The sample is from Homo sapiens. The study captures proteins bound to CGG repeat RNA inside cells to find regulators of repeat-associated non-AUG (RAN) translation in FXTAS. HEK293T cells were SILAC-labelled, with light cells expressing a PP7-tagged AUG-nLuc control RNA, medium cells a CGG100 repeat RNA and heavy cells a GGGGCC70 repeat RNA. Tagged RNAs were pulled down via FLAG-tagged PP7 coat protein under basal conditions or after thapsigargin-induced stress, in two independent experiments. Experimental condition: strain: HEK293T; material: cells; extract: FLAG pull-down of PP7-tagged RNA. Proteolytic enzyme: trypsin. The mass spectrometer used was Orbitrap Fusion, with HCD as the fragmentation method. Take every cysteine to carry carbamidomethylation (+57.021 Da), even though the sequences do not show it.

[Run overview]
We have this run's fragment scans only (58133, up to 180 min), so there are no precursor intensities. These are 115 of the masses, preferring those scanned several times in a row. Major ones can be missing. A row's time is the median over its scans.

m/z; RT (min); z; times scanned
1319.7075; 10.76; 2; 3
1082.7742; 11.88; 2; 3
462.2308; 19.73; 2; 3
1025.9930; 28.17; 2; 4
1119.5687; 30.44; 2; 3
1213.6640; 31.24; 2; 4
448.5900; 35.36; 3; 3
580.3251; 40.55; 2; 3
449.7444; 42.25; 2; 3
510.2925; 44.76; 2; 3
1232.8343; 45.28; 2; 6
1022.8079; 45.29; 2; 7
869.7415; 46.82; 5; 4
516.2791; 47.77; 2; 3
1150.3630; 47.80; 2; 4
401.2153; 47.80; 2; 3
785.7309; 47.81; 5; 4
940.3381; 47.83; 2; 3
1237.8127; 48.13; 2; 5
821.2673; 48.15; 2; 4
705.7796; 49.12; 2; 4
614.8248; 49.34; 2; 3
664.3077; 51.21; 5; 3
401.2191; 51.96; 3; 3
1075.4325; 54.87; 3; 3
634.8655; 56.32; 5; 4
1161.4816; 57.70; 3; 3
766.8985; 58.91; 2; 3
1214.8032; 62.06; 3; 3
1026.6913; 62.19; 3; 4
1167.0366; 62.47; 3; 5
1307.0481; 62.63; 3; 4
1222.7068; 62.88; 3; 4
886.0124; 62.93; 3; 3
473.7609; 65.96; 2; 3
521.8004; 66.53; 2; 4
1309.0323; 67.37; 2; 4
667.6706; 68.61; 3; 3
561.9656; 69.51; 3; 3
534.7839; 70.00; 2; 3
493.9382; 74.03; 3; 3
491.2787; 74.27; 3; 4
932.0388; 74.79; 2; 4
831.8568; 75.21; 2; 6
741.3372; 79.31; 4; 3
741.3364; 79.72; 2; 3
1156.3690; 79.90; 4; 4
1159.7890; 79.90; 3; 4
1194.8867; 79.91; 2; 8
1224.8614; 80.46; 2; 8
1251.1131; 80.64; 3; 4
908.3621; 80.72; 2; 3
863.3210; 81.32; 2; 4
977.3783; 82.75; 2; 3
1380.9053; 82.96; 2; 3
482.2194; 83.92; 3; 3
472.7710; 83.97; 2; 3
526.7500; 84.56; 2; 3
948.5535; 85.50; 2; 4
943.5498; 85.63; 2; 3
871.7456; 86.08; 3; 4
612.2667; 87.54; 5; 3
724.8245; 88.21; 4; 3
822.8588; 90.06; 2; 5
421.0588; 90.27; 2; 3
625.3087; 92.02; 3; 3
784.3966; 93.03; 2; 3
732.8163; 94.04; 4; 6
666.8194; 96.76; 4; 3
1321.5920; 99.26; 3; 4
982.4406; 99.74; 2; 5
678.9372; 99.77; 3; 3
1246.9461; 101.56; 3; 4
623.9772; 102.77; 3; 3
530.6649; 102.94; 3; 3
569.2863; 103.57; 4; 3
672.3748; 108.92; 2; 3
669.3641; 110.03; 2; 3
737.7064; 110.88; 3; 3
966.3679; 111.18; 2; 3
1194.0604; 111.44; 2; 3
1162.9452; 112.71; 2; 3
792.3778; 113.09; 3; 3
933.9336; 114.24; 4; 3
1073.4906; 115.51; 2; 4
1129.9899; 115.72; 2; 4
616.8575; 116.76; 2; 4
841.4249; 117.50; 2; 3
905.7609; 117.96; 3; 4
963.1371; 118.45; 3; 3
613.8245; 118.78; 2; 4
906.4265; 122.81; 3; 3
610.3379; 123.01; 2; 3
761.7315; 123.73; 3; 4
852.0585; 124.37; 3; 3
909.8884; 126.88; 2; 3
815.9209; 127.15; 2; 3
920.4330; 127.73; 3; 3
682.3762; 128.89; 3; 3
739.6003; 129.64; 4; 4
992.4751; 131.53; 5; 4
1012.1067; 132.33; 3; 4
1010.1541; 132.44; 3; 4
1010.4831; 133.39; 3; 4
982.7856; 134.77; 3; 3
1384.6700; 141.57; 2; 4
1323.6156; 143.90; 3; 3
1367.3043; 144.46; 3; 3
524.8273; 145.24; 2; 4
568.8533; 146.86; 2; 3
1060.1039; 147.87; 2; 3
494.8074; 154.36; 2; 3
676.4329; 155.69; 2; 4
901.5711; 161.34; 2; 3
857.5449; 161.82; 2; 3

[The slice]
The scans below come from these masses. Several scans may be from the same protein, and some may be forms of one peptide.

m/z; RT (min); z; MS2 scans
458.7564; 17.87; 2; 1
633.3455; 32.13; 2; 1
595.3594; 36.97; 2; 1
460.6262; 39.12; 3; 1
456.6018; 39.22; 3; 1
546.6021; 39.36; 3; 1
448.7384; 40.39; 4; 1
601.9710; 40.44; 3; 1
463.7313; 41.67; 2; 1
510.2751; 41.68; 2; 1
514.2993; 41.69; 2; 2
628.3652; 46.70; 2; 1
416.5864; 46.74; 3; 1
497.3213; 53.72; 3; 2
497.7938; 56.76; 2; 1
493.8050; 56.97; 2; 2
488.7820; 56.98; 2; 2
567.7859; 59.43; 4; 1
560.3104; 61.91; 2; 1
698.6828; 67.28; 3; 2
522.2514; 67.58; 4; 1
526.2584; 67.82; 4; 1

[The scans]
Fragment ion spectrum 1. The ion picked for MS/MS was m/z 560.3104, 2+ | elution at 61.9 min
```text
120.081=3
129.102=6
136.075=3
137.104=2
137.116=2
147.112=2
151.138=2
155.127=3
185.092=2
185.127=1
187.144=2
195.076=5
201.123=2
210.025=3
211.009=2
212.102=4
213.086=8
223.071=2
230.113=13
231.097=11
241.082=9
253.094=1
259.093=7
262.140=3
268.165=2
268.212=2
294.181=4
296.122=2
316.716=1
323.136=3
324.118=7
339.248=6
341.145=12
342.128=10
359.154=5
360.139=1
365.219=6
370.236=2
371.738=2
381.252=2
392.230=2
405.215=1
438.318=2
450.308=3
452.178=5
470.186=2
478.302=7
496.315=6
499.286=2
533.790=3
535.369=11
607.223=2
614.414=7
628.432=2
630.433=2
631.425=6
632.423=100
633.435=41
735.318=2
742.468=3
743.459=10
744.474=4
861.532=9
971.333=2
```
First choice: EETQPPVALK(+8.01) [almost certain, 99%]
From: SERPINE1 mRNA-binding protein 1 (SERBP1, Q8NC51)
Explained peaks: {"y(1)": 155.127, "y(2)": 268.212, "y(3)": 339.248, "y(4)": 438.318, "y(5)": 535.369, "y(6)": 632.423, "y(6)^2": 316.716, "y(8)": 861.532, "b(2)": 259.093, "b(3)": 360.139, "y(1)-H2O": 137.116, "y(7)-NH3": 743.459, "b(2)-H2O": 241.082, "b(3)-H2O": 342.128, "b(4)-H2O": 470.186, "a(2)": 231.097, "AL internal": 185.127, "TQ-H2O internal": 212.102, "TQ internal": 230.113, "PVA internal": 268.165, "PPV internal": 294.181, "ETQ-H2O internal": 341.145, "ETQ internal": 359.154, "PPVA internal": 365.219, "PVAL internal": 381.252, "PPVAL internal": 478.302}

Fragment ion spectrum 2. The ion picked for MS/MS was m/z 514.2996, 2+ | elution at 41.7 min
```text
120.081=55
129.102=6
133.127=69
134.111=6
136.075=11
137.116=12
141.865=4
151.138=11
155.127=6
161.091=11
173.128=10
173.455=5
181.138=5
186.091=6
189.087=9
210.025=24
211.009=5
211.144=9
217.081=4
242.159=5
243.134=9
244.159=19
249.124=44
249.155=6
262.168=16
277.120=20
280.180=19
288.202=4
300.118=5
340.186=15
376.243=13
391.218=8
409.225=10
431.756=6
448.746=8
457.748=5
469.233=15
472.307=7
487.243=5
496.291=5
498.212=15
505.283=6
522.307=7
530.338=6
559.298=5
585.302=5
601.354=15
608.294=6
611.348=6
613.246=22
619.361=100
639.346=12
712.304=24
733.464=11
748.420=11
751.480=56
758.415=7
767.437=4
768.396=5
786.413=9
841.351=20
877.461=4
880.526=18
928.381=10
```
First choice: FEK(+4.03)PLEEK(+4.03) [almost certain, 99%]
From: SERPINE1 mRNA-binding protein 1 (SERBP1, Q8NC51)
Explained peaks: {"y(1)": 151.138, "y(2)": 280.180, "y(3)": 409.225, "y(4)": 522.307, "y(5)": 619.361, "y(6)": 751.480, "y(6)^2": 376.243, "y(7)": 880.526, "b(2)": 277.120, "b(6)": 748.420, "b(7)": 877.461, "y(1)-H2O": 133.127, "y(1)-NH3": 134.111, "y(2)-H2O": 262.168, "y(3)-H2O": 391.218, "y(4)-NH3": 505.283, "y(6)-H2O": 733.464, "y(7)-H2O^2": 431.756, "a(2)": 249.124, "PL internal": 211.144, "LE internal": 243.134, "PLE internal": 340.186, "PLEE internal": 469.233, "EK(+4.03)PL internal": 472.307, "Imm-F": 120.081}

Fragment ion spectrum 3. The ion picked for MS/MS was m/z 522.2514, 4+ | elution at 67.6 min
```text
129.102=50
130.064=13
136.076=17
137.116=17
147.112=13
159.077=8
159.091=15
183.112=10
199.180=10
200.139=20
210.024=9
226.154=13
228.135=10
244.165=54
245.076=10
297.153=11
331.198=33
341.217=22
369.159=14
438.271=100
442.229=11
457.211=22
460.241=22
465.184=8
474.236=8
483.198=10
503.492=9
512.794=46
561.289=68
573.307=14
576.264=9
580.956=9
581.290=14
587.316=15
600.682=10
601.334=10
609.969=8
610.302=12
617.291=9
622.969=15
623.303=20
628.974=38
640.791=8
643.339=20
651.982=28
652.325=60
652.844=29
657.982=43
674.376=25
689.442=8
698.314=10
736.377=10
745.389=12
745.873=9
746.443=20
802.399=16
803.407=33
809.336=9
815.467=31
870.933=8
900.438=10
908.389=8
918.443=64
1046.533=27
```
First choice: GGSGSHNWGTVKDELTESPK [almost certain, 99%]
From: SERPINE1 mRNA-binding protein 1 (SERBP1, Q8NC51)
Explained peaks: {"y(1)": 147.112, "y(2)": 244.165, "y(3)": 331.198, "y(4)": 460.241, "y(5)": 561.289, "y(6)": 674.376, "y(7)": 803.407, "y(8)": 918.443, "y(9)": 1046.533, "y(10)^2": 573.307, "y(13)^2": 745.389, "y(14)^2": 802.399, "y(15)^2": 870.933, "y(15)^3": 580.956, "y(16)^3": 609.969, "y(17)^3": 628.974, "y(18)^3": 657.982, "b(6)": 483.198, "y(1)-H2O": 129.102, "y(2)-H2O": 226.154, "y(4)-H2O": 442.229, "y(8)-H2O": 900.438, "y(12)-H2O^2": 643.339, "y(13)-H2O^2": 736.377, "b(6)-H2O": 465.184, "b(12)-NH3^2": 576.264, "GT internal": 159.077, "DE internal": 245.076, "Imm-W": 159.091, "y(15)^3+i": 581.290, "y(16)^3+i": 610.302}

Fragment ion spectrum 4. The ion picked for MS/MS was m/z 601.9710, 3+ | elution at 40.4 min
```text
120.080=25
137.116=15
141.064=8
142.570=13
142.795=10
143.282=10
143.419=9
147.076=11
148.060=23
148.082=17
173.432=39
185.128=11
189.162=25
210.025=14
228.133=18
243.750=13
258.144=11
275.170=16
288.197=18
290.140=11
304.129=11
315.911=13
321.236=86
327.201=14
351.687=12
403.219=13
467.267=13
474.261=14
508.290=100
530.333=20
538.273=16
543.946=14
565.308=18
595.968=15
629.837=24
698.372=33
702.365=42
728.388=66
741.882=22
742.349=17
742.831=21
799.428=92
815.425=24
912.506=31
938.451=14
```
First choice: SSFSHYSGLK(+8.01)HEDK(+8.01)R(+10.01) [almost certain, 99%]
From: SERPINE1 mRNA-binding protein 1 (SERBP1, Q8NC51)
Explained peaks: {"y(1)": 185.128, "y(2)": 321.236, "y(4)": 565.308, "y(5)": 702.365, "y(5)^2": 351.687, "y(10)^2": 629.837, "y(11)^2": 698.372, "y(12)^2": 741.882, "y(13)^2": 815.425, "b(13)^2": 742.349, "b(3)-H2O": 304.129, "a(2)": 147.076, "precursor-H2O^3": 595.968, "SGL internal": 258.144, "K(+8.01)HE internal": 403.219, "Imm-F": 120.080}

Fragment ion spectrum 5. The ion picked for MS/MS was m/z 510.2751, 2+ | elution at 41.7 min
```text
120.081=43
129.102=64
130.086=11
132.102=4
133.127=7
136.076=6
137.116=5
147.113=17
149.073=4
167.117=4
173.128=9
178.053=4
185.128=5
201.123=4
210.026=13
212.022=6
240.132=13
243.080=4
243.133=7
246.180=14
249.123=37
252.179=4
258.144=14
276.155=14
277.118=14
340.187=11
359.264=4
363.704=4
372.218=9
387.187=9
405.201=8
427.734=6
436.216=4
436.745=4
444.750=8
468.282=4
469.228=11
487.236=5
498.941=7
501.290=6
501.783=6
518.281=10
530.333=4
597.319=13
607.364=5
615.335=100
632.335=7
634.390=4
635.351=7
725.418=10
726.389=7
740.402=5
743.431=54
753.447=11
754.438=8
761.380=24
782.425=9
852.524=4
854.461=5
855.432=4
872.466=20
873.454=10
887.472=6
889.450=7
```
Against scan 2, this peptide measures about 8.05 Da lighter. The peaks in common include scan 2's b(2). Shifted by that mass, divided by the ion's charge: that scan's y(6) to 743.431, y(6)^2 to 372.218, y(7) to 872.466.
First choice: FEKPLEEK [almost certain, 99%]
From: SERPINE1 mRNA-binding protein 1 (SERBP1, Q8NC51)
Explained peaks: {"y(1)": 147.113, "y(2)": 276.155, "y(3)": 405.201, "y(4)": 518.281, "y(5)": 615.335, "y(6)": 743.431, "y(6)^2": 372.218, "y(7)": 872.466, "y(7)^2": 436.745, "b(2)": 277.118, "y(1)-H2O": 129.102, "y(1)-NH3": 130.086, "y(2)-H2O": 258.144, "y(3)-H2O": 387.187, "y(5)-H2O": 597.319, "y(6)-H2O": 725.418, "y(6)-NH3^2": 363.704, "y(7)-H2O": 854.461, "y(7)-H2O^2": 427.734, "b(6)-H2O": 726.389, "b(7)-H2O": 855.432, "a(2)": 249.123, "LE internal": 243.133, "PLE internal": 340.187, "EKPL internal": 468.282, "PLEE internal": 469.228, "Imm-F": 120.081}

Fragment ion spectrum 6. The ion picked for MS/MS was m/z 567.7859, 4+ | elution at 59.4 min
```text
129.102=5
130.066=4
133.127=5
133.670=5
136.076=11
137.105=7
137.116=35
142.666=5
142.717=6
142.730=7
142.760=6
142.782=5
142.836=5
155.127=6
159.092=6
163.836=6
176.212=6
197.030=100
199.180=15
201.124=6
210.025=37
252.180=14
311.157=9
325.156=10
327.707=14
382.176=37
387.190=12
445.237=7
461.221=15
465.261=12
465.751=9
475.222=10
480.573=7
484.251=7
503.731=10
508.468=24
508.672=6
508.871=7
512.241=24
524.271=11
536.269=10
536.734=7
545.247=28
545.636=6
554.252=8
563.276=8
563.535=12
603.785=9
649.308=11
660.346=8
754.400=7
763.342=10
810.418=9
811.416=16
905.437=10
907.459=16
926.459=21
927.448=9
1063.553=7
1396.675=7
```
First choice: R(+10.01)GGSGSHNWGTVK(+8.01)DELTESPK(+8.01) [almost certain, 99%]
From: SERPINE1 mRNA-binding protein 1 (SERBP1, Q8NC51)
Explained peaks: {"y(1)": 155.127, "y(2)": 252.180, "y(7)": 811.416, "y(8)": 926.459, "y(12)^2": 660.346, "y(14)^2": 810.418, "b(6)": 512.241, "b(7)": 649.308, "b(7)^2": 325.156, "b(8)": 763.342, "b(8)^2": 382.176, "b(9)^2": 475.222, "b(10)^2": 503.731, "b(11)^2": 554.252, "b(12)^2": 603.785, "y(1)-H2O": 137.116, "b(11)-H2O^2": 545.247, "a(6)": 484.251, "precursor-H2O^4": 563.276, "precursor-NH3^4": 563.535, "Imm-W": 159.092}

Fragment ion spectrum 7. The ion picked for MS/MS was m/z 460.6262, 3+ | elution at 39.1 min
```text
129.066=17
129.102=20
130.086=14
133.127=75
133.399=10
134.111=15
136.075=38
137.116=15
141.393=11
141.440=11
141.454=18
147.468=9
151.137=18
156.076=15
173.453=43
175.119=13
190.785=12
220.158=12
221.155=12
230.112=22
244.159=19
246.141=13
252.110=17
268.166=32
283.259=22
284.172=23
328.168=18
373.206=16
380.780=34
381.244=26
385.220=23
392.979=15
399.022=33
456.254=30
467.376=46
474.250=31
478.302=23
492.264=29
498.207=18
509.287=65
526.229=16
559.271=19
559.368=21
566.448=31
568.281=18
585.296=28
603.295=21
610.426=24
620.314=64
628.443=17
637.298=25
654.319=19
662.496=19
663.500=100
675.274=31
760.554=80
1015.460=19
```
First choice: K(+4.03)EETQPPVALK(+4.03)K(+4.03) [almost certain, 99%]
From: SERPINE1 mRNA-binding protein 1 (SERBP1, Q8NC51)
Explained peaks: {"y(1)": 151.137, "y(2)": 283.259, "y(4)": 467.376, "y(5)": 566.448, "y(6)": 663.500, "y(7)": 760.554, "y(7)^2": 380.780, "b(4)": 492.264, "b(5)": 620.314, "y(1)-H2O": 133.127, "y(1)-NH3": 134.111, "b(2)-H2O": 244.159, "b(3)-H2O": 373.206, "b(4)-H2O": 474.250, "b(5)-NH3": 603.295, "PVA internal": 268.166, "PPVAL internal": 478.302, "PPVALK(+4.03) internal": 610.426}

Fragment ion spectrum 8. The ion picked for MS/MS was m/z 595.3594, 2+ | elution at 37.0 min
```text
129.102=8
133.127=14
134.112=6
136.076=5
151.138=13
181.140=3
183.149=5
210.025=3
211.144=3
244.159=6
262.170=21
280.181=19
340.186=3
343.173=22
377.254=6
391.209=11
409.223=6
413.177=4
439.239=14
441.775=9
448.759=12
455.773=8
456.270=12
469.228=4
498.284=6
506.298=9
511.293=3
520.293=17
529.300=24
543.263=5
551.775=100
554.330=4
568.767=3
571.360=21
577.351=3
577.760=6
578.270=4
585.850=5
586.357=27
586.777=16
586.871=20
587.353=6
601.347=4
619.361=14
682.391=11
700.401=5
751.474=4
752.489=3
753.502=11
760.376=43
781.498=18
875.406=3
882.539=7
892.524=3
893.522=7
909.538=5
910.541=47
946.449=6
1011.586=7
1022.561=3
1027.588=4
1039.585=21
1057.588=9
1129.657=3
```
Against scan 2, this peptide measures about 162.12 Da heavier. Recurring here: scan 2's y(1), y(2), y(3), y(5) and y(6). Moved by the same mass: scan 2's b(2) to 439.239 (b(3) here), b(6) to 910.541 (b(7) here), b(7) to 1039.585 (b(8) here).
First choice: R(+6.02)FEK(+4.03)PLEEK(+4.03) [almost certain, 99%]
From: SERPINE1 mRNA-binding protein 1 (SERBP1, Q8NC51)
Explained peaks: {"y(1)": 151.138, "y(2)": 280.181, "y(3)": 409.223, "y(5)": 619.361, "y(6)": 751.474, "y(8)": 1027.588, "b(3)": 439.239, "b(4)": 571.360, "b(6)": 781.498, "b(7)": 910.541, "b(7)^2": 455.773, "b(8)": 1039.585, "b(8)^2": 520.293, "y(1)-H2O": 133.127, "y(1)-NH3": 134.112, "y(2)-H2O": 262.170, "y(3)-H2O": 391.209, "y(5)-H2O": 601.347, "b(4)-NH3": 554.330, "b(7)-H2O": 892.524, "b(7)-NH3": 893.522, "b(8)-NH3": 1022.561, "b(8)-H2O^2": 511.293, "a(6)": 753.502, "a(7)": 882.539, "a(8)": 1011.586, "precursor-H2O^2": 586.357, "PL-CO internal": 183.149, "PL internal": 211.144, "PLE internal": 340.186, "PLEE internal": 469.228}

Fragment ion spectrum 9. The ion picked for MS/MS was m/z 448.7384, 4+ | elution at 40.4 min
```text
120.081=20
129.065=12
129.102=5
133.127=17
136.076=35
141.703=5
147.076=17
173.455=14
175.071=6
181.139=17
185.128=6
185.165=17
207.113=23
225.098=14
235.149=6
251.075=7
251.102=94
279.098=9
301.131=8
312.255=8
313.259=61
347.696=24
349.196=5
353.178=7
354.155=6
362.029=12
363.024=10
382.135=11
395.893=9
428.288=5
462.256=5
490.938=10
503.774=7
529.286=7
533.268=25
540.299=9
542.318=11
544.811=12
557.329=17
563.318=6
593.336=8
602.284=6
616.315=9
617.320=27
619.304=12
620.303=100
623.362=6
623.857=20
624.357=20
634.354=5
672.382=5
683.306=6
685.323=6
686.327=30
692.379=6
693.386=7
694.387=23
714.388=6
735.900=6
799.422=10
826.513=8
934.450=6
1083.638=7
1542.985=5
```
Against scan 4, the neutral mass is about 11.97 Da lighter. Moved by the same mass, divided by the ion's charge: scan 4's y(10)^2 to 623.857, y(11)^2 to 692.379, y(12)^2 to 735.900.
First choice: SSFSHYSGLK(+4.03)HEDK(+4.03)R(+6.02) [almost certain, 99%]
From: SERPINE1 mRNA-binding protein 1 (SERBP1, Q8NC51)
Explained peaks: {"y(1)": 181.139, "y(2)": 313.259, "y(3)": 428.288, "y(4)": 557.329, "y(5)": 694.387, "y(5)^2": 347.696, "y(6)": 826.513, "y(9)": 1083.638, "y(9)^2": 542.318, "y(10)^2": 623.857, "y(11)^2": 692.379, "y(12)^2": 735.900, "y(12)^3": 490.938, "b(2)": 175.071, "y(4)-NH3": 540.299, "a(2)": 147.076, "HED internal": 382.135, "Imm-F": 120.081, "Imm-Y": 136.076, "y(10)^2+i": 624.357}

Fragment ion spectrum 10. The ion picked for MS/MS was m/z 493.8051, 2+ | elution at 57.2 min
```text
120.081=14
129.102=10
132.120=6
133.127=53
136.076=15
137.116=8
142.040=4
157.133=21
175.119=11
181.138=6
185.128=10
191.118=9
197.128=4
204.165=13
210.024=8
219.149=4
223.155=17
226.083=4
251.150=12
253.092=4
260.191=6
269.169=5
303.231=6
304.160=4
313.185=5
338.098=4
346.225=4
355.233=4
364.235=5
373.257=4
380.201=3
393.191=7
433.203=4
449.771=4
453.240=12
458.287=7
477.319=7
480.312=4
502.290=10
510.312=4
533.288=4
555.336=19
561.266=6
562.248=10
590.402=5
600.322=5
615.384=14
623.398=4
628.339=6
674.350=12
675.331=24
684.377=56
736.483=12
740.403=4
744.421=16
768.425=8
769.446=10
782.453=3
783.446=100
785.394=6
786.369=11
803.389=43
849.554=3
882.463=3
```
First choice: AK(+4.03)VEFNIR(+6.02) [almost certain, 99%]
From: SERPINE1 mRNA-binding protein 1 (SERBP1, Q8NC51)
Explained peaks: {"y(1)": 181.138, "y(4)": 555.336, "y(5)": 684.377, "y(6)": 783.446, "y(7)^2": 458.287, "b(2)": 204.165, "b(3)": 303.231, "y(7)-NH3^2": 449.771, "Imm-F": 120.081}

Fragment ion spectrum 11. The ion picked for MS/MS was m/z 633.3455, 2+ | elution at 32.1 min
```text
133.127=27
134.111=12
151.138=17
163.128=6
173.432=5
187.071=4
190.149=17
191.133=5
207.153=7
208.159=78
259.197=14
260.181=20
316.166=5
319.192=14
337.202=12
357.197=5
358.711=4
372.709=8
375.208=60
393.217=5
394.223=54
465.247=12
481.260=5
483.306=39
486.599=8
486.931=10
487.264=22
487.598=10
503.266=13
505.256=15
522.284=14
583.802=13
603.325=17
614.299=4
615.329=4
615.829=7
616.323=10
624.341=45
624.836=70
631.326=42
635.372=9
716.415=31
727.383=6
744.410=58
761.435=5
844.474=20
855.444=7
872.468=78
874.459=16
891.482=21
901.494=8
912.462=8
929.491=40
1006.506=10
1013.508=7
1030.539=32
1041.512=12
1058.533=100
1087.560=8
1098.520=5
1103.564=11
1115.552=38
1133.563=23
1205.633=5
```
First choice: R(+6.02)PDQQLQGEGK(+4.03) [almost certain, 99%]
From: SERPINE1 mRNA-binding protein 1 (SERBP1, Q8NC51)
Explained peaks: {"y(1)": 151.138, "y(2)": 208.159, "y(3)": 337.202, "y(4)": 394.223, "y(5)": 522.284, "y(6)": 635.372, "y(8)": 891.482, "y(9)": 1006.506, "y(10)": 1103.564, "b(2)": 260.181, "b(3)": 375.208, "b(4)": 503.266, "b(5)": 631.326, "b(5)^2": 316.166, "b(6)": 744.410, "b(6)^2": 372.709, "b(7)": 872.468, "b(8)": 929.491, "b(8)^2": 465.247, "b(9)": 1058.533, "b(10)": 1115.552, "y(1)-H2O": 133.127, "y(1)-NH3": 134.111, "y(2)-H2O": 190.149, "y(2)-NH3": 191.133, "y(3)-H2O": 319.192, "y(5)-NH3": 505.256, "y(8)-NH3": 874.459, "b(3)-H2O": 357.197, "b(5)-NH3": 614.299, "b(6)-NH3": 727.383, "b(7)-NH3": 855.444, "b(8)-NH3": 912.462, "b(9)-NH3": 1041.512, "b(10)-NH3": 1098.520, "a(6)": 716.415, "a(7)": 844.474, "a(8)": 901.494, "a(9)": 1030.539, "a(10)": 1087.560, "precursor-H2O^2": 624.341, "precursor-NH3^2": 624.836, "GE internal": 187.071}

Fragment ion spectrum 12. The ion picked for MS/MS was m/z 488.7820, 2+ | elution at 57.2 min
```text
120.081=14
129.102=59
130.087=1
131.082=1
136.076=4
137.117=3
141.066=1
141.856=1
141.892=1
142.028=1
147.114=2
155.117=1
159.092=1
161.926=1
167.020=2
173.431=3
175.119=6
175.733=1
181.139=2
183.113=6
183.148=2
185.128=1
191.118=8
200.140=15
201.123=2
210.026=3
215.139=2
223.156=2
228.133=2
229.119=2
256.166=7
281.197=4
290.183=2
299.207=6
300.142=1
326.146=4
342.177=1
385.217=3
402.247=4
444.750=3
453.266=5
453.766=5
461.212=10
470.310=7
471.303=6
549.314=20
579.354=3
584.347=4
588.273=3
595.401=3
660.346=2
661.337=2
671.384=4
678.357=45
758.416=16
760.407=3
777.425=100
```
First choice: AKVEFNIR [almost certain, 99%]
From: SERPINE1 mRNA-binding protein 1 (SERBP1, Q8NC51)
Explained peaks: {"y(1)": 175.119, "y(3)": 402.247, "y(4)": 549.314, "y(5)": 678.357, "y(6)": 777.425, "y(7)^2": 453.266, "b(2)": 200.140, "b(3)": 299.207, "y(3)-NH3": 385.217, "y(5)-H2O": 660.346, "y(5)-NH3": 661.337, "y(7)-NH3^2": 444.750, "b(2)-NH3": 183.113, "b(3)-H2O": 281.197, "VE-CO internal": 201.123, "NI internal": 228.133, "VE internal": 229.119, "Imm-F": 120.081, "y(7)^2+i": 453.766}

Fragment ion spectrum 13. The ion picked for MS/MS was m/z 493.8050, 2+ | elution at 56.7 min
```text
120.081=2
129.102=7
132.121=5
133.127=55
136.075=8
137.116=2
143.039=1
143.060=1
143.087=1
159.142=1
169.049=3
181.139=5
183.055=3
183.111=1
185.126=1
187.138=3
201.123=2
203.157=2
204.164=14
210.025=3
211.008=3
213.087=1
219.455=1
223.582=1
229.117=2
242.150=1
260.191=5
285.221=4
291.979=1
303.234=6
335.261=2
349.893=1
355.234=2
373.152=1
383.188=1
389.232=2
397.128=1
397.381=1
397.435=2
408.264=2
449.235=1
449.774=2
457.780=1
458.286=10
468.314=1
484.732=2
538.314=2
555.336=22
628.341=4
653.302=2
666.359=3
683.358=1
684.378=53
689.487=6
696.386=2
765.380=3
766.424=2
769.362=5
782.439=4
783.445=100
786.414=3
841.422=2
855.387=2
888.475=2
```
The same precursor as scan 10. Shared peaks include scan 10's b(2), b(3), y(1), y(4), y(5), y(6) and y(7)^2.
First choice: AK(+4.03)VEFNIR(+6.02) [almost certain, 99%]
From: SERPINE1 mRNA-binding protein 1 (SERBP1, Q8NC51)
Explained peaks: {"y(1)": 181.139, "y(3)": 408.264, "y(4)": 555.336, "y(5)": 684.378, "y(6)": 783.445, "y(7)^2": 458.286, "b(2)": 204.164, "b(3)": 303.234, "y(6)-NH3": 766.424, "y(7)-NH3^2": 449.774, "b(2)-NH3": 187.138, "b(3)-H2O": 285.221, "VE-CO internal": 201.123, "VE internal": 229.117, "Imm-F": 120.081}

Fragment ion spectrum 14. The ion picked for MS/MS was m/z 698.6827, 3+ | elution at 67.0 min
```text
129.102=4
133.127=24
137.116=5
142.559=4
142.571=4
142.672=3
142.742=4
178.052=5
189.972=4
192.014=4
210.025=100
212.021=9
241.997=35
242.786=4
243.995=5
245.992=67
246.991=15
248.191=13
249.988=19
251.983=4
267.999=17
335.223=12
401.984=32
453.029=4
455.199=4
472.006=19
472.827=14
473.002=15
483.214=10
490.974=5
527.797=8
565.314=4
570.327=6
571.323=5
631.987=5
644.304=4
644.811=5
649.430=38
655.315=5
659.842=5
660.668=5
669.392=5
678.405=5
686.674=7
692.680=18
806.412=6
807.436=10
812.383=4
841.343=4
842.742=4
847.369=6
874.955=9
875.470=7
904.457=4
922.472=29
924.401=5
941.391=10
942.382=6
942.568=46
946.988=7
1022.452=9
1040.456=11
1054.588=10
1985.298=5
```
Compared with scan 3, the neutral mass is about 8.05 Da heavier. Moved by the same mass, divided by the ion's charge: scan 3's y(9) to 1054.588, y(15)^2 to 874.955, y(18)^3 to 660.668.
First choice: GGSGSHNWGTVK(+4.03)DELTESPK(+4.03) [almost certain, 99%]
From: SERPINE1 mRNA-binding protein 1 (SERBP1, Q8NC51)
Explained peaks: {"y(2)": 248.191, "y(3)": 335.223, "y(5)": 565.314, "y(6)": 678.405, "y(7)": 807.436, "y(8)": 922.472, "y(9)": 1054.588, "y(9)^2": 527.797, "y(15)^2": 874.955, "y(17)^2": 946.988, "y(18)^3": 660.668, "b(10)": 941.391, "b(11)": 1040.456, "b(13)^2": 644.304, "y(1)-H2O": 133.127, "y(8)-H2O": 904.457, "b(11)-H2O": 1022.452, "precursor-H2O^3": 692.680, "b(13)^2+i": 644.811}

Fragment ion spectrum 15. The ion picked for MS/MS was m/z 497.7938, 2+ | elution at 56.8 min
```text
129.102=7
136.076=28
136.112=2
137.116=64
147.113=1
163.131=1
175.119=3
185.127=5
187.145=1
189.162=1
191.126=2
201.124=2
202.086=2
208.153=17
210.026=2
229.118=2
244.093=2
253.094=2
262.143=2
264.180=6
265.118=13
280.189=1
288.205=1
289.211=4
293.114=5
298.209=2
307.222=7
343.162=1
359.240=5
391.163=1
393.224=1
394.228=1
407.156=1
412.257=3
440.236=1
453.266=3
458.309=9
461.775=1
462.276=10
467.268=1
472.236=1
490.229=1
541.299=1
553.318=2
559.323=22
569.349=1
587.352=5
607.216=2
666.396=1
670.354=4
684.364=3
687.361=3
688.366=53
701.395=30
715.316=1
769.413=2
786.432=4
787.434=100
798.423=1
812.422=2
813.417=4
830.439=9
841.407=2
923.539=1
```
First choice: AK(+8.01)VEFNIR(+10.01) [almost certain, 99%]
From: SERPINE1 mRNA-binding protein 1 (SERBP1, Q8NC51)
Explained peaks: {"y(1)": 185.127, "y(2)": 298.209, "y(3)": 412.257, "y(4)": 559.323, "y(5)": 688.366, "y(6)": 787.434, "y(7)": 923.539, "y(7)^2": 462.276, "b(2)": 208.153, "b(3)": 307.222, "y(5)-H2O": 670.354, "y(7)-H2O^2": 453.266, "b(2)-NH3": 191.126, "b(3)-H2O": 289.211, "VE-CO internal": 201.124, "VE internal": 229.118, "EFN internal": 391.163, "VEFN internal": 490.229}

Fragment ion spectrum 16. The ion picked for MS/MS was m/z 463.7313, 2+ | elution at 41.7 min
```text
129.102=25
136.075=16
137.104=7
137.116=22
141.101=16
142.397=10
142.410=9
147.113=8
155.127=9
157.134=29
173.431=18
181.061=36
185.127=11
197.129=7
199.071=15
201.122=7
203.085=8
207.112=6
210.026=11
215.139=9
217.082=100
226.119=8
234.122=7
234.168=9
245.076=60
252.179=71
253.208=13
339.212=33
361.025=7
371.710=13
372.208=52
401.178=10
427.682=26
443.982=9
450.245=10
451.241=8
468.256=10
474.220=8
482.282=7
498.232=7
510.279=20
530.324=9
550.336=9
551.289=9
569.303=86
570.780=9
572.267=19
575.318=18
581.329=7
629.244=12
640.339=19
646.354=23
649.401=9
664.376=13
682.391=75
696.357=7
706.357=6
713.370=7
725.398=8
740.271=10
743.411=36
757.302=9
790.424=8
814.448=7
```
First choice: DELTESPK(+8.01) [almost certain, 99%]
From: SERPINE1 mRNA-binding protein 1 (SERBP1, Q8NC51)
Explained peaks: {"y(1)": 155.127, "y(2)": 252.179, "y(3)": 339.212, "y(4)": 468.256, "y(5)": 569.303, "y(6)": 682.391, "b(2)": 245.076, "y(1)-H2O": 137.116, "y(2)-H2O": 234.168, "y(4)-H2O": 450.245, "y(4)-NH3^2": 226.119, "y(5)-H2O": 551.289, "y(6)-H2O": 664.376, "a(2)": 217.082, "LT-H2O internal": 197.129, "LT internal": 215.139}

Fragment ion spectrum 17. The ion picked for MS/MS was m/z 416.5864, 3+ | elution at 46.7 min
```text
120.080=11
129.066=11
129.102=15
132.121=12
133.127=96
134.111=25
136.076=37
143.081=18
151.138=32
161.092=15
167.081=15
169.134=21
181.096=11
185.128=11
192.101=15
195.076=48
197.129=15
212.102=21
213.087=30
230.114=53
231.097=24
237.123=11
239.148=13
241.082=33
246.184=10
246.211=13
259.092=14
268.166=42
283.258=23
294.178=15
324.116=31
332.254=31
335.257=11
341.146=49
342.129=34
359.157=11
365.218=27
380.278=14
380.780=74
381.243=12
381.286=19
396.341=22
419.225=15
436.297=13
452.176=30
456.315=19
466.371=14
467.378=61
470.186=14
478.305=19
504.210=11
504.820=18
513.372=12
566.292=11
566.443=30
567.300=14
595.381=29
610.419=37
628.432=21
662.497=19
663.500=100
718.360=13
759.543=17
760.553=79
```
Compared with scan 7, the neutral mass is about 132.12 Da lighter. Recurring here: scan 7's y(1), y(2), y(4), y(5), y(6), y(7) and y(7)^2.
First choice: EETQPPVALK(+4.03)K(+4.03) [almost certain, 99%]
From: SERPINE1 mRNA-binding protein 1 (SERBP1, Q8NC51)
Explained peaks: {"y(1)": 151.138, "y(2)": 283.258, "y(3)": 396.341, "y(4)": 467.378, "y(5)": 566.443, "y(6)": 663.500, "y(6)^2": 332.254, "y(7)": 760.553, "y(7)^2": 380.780, "b(2)": 259.092, "y(1)-H2O": 133.127, "y(1)-NH3": 134.111, "y(8)-NH3^2": 436.297, "b(2)-H2O": 241.082, "b(3)-H2O": 342.129, "b(4)-H2O": 470.186, "a(2)": 231.097, "PVA internal": 268.166, "PPV internal": 294.178, "ETQ-H2O internal": 341.146, "ETQ internal": 359.157, "PPVA internal": 365.218, "PPVAL internal": 478.305, "PVALK(+4.03) internal": 513.372, "PPVALK(+4.03) internal": 610.419}

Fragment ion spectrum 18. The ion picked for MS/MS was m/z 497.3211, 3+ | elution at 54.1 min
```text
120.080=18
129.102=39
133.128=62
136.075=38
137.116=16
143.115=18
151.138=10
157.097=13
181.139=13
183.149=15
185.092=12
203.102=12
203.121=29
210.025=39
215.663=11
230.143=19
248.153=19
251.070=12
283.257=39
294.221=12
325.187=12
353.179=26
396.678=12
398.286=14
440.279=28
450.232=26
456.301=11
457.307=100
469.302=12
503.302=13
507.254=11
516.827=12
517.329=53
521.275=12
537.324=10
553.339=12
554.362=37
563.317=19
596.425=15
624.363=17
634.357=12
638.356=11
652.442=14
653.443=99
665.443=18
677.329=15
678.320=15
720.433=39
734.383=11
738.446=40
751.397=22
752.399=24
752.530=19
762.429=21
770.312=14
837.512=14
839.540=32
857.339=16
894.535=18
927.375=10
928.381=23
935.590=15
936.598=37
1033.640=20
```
First choice: K(+4.03)NPLPPSVGVVDK(+4.03)K(+4.03) [almost certain, 99%]
From: SERPINE1 mRNA-binding protein 1 (SERBP1, Q8NC51)
Explained peaks: {"y(1)": 151.138, "y(2)": 283.257, "y(3)": 398.286, "y(5)": 596.425, "y(6)": 653.443, "y(8)": 839.540, "y(9)": 936.598, "y(10)": 1033.640, "y(10)^2": 517.329, "b(4)": 457.307, "b(5)": 554.362, "b(7)": 738.446, "b(8)": 837.512, "b(9)": 894.535, "y(1)-H2O": 133.128, "b(2)-NH3": 230.143, "b(4)-NH3": 440.279, "b(7)-H2O": 720.433, "VG-CO internal": 129.102, "VG internal": 157.097, "PS internal": 185.092, "DK(+4.03) internal": 248.153, "NPL internal": 325.187}

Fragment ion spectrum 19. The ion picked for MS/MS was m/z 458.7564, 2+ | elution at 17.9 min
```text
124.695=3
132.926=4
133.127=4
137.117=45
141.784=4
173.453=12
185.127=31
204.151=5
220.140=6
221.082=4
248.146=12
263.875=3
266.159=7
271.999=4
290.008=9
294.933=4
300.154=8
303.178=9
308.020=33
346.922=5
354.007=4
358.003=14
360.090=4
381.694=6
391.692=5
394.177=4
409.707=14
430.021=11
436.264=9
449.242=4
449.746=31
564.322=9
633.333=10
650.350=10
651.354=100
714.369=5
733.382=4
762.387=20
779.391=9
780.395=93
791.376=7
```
First choice: K(+8.01)ESQK(+8.01)DR(+10.01) [almost certain, 99%]
From: SERPINE1 mRNA-binding protein 1 (SERBP1, Q8NC51)
Explained peaks: {"y(1)": 185.127, "y(2)": 300.154, "y(3)": 436.264, "y(4)": 564.322, "y(5)": 651.354, "y(6)": 780.395, "b(2)": 266.159, "y(6)-H2O": 762.387, "y(6)-H2O^2": 381.694, "b(2)-H2O": 248.146, "b(6)-H2O": 714.369, "precursor-H2O^2": 449.746}

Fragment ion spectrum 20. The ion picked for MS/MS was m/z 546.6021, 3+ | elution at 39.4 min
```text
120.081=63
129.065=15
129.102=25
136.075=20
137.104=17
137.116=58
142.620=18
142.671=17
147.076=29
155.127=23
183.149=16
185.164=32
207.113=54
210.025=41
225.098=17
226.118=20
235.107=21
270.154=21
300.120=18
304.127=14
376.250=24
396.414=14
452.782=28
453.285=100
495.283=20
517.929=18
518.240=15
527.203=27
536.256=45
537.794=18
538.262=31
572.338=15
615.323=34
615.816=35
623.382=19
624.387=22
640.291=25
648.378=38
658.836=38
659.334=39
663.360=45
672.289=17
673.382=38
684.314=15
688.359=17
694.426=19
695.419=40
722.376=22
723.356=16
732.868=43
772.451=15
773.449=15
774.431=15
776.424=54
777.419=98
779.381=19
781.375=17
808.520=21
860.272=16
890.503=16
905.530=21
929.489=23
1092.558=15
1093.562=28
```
Relative to scan 4, the neutral mass is about 166.11 Da lighter. Moved by the same mass, divided by the ion's charge: scan 4's y(2) to 155.127 (y(1) here), y(5) to 536.256 (y(4) here), y(11)^2 to 615.323 (y(10)^2 here), y(12)^2 to 658.836 (y(11)^2 here).
First choice: SSFSHYSGLK(+8.01)HEDK(+8.01) [almost certain, 99%]
From: SERPINE1 mRNA-binding protein 1 (SERBP1, Q8NC51)
Explained peaks: {"y(1)": 155.127, "y(2)": 270.154, "y(4)": 536.256, "y(8)": 929.489, "y(9)": 1092.558, "y(10)^2": 615.323, "y(11)^2": 658.836, "y(1)-H2O": 137.116, "y(4)-H2O": 518.240, "y(12)-H2O^2": 723.356, "b(3)-H2O": 304.127, "a(2)": 147.076, "Imm-F": 120.081, "Imm-Y": 136.075, "y(11)^2+i": 659.334}

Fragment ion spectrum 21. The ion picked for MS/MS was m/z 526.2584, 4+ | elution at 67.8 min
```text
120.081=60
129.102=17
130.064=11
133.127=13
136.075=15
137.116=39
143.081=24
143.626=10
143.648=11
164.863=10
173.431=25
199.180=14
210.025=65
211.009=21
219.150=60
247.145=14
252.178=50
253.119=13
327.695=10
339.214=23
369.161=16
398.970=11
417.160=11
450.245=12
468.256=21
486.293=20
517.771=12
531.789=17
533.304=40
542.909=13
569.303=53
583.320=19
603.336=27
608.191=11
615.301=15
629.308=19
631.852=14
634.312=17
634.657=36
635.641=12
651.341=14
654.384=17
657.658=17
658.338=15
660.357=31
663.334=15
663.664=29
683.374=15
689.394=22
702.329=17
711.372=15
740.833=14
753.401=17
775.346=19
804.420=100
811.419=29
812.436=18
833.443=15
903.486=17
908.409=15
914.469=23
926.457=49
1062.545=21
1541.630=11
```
Compared with scan 3, this peptide measures about 16.03 Da heavier. Moved by the same mass, divided by the ion's charge: scan 3's y(9) to 1062.545, y(13)^2 to 753.401, y(16)^3 to 615.301, y(17)^3 to 634.312, y(18)^3 to 663.334.
First choice: GGSGSHNWGTVK(+8.01)DELTESPK(+8.01) [almost certain, 99%]
From: SERPINE1 mRNA-binding protein 1 (SERBP1, Q8NC51)
Explained peaks: {"y(2)": 252.178, "y(3)": 339.214, "y(4)": 468.256, "y(5)": 569.303, "y(7)": 811.419, "y(8)": 926.457, "y(9)": 1062.545, "y(9)^2": 531.789, "y(11)^2": 631.852, "y(12)^2": 660.357, "y(13)^2": 753.401, "y(16)^3": 615.301, "y(17)^3": 634.312, "y(18)^3": 663.334, "y(1)-H2O": 137.116, "y(4)-H2O": 450.245, "y(12)-H2O^2": 651.341, "y(18)^3+i": 663.664}

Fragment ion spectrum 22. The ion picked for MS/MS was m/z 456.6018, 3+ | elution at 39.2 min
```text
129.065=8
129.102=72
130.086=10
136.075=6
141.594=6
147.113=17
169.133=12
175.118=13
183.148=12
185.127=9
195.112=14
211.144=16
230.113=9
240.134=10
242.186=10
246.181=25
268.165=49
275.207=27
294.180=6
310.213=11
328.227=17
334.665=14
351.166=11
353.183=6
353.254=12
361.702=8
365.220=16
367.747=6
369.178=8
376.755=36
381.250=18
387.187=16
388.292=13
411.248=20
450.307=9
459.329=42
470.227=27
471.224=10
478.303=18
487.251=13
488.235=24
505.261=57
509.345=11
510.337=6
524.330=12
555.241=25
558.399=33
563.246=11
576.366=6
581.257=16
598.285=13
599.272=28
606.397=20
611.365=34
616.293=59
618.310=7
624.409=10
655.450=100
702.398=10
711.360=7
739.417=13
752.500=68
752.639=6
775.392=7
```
First choice: KEETQPPVALKK [almost certain, 99%]
From: SERPINE1 mRNA-binding protein 1 (SERBP1, Q8NC51)
Explained peaks: {"y(1)": 147.113, "y(2)": 275.207, "y(3)": 388.292, "y(4)": 459.329, "y(5)": 558.399, "y(6)": 655.450, "y(6)^2": 328.227, "y(7)": 752.500, "y(7)^2": 376.755, "b(3)": 387.187, "b(4)": 488.235, "b(5)": 616.293, "y(1)-H2O": 129.102, "y(1)-NH3": 130.086, "b(2)-H2O": 240.134, "b(3)-H2O": 369.178, "b(4)-H2O": 470.227, "b(5)-H2O": 598.285, "b(5)-NH3": 599.272, "AL internal": 185.127, "PP internal": 195.112, "TQ internal": 230.113, "LK internal": 242.186, "PVA internal": 268.165, "PPV internal": 294.180, "PPVA internal": 365.220, "PVAL internal": 381.250, "PPVAL internal": 478.303, "PVALK internal": 509.345, "PPVALK internal": 606.397}

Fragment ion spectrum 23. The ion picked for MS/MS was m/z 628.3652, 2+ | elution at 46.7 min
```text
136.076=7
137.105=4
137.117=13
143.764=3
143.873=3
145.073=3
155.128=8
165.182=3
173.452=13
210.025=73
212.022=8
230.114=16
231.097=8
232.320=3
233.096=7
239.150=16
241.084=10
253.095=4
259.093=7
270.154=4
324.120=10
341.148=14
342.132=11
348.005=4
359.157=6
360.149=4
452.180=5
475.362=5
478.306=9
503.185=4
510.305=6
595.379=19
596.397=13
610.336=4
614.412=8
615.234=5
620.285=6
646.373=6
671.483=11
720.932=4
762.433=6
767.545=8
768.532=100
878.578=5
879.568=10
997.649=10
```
Compared with scan 1, the neutral mass is about 136.11 Da heavier. Recurring here: scan 1's b(2) and y(1). Moved by the same mass: scan 1's y(3) to 475.362 (y(4) here), y(5) to 671.483 (y(6) here), y(6) to 768.532 (y(7) here), y(8) to 997.649 (y(9) here).
First choice: EETQPPVALK(+8.01)K(+8.01) [almost certain, 99%]
From: SERPINE1 mRNA-binding protein 1 (SERBP1, Q8NC51)
Explained peaks: {"y(1)": 155.128, "y(4)": 475.362, "y(6)": 671.483, "y(7)": 768.532, "y(9)": 997.649, "b(2)": 259.093, "b(3)": 360.149, "y(1)-H2O": 137.117, "y(8)-NH3": 879.568, "b(2)-H2O": 241.084, "b(3)-H2O": 342.132, "a(2)": 231.097, "ETQ-H2O internal": 341.148, "ETQ internal": 359.157, "PPVAL internal": 478.306, "PPVALK(+8.01) internal": 614.412}

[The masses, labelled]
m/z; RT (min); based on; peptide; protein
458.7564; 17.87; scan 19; K(+8.01)ESQK(+8.01)DR(+10.01); SERBP1
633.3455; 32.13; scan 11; R(+6.02)PDQQLQGEGK(+4.03); SERBP1
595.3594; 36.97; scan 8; R(+6.02)FEK(+4.03)PLEEK(+4.03); SERBP1
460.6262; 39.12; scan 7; K(+4.03)EETQPPVALK(+4.03)K(+4.03); SERBP1
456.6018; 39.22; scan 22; KEETQPPVALKK; SERBP1
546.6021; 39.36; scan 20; SSFSHYSGLK(+8.01)HEDK(+8.01); SERBP1
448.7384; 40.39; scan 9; SSFSHYSGLK(+4.03)HEDK(+4.03)R(+6.02); SERBP1
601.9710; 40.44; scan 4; SSFSHYSGLK(+8.01)HEDK(+8.01)R(+10.01); SERBP1
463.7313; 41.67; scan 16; DELTESPK(+8.01); SERBP1
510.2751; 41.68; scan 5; FEKPLEEK; SERBP1
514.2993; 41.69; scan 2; FEK(+4.03)PLEEK(+4.03); SERBP1
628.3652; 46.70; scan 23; EETQPPVALK(+8.01)K(+8.01); SERBP1
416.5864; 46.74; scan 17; EETQPPVALK(+4.03)K(+4.03); SERBP1
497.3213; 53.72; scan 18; K(+4.03)NPLPPSVGVVDK(+4.03)K(+4.03); SERBP1
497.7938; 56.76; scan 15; AK(+8.01)VEFNIR(+10.01); SERBP1
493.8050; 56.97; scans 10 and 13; AK(+4.03)VEFNIR(+6.02); SERBP1
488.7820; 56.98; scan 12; AKVEFNIR; SERBP1
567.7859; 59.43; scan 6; R(+10.01)GGSGSHNWGTVK(+8.01)DELTESPK(+8.01); SERBP1
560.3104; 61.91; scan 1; EETQPPVALK(+8.01); SERBP1
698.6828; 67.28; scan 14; GGSGSHNWGTVK(+4.03)DELTESPK(+4.03); SERBP1
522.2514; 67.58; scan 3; GGSGSHNWGTVKDELTESPK; SERBP1
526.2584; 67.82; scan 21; GGSGSHNWGTVK(+8.01)DELTESPK(+8.01); SERBP1

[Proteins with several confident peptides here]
- Scans 1, 2, 3, 4, 5, 6, 7, 8, 9, 10, 11, 12, 13, 14, 15, 16, 17, 18, 19, 20, 21, 22 and 23: 14 peptides of SERPINE1 mRNA-binding protein 1 (SERBP1, Q8NC51). These scans cover residues 72-103, 112-122, 137-145, 202-236 and 302-309 of its 408 residues.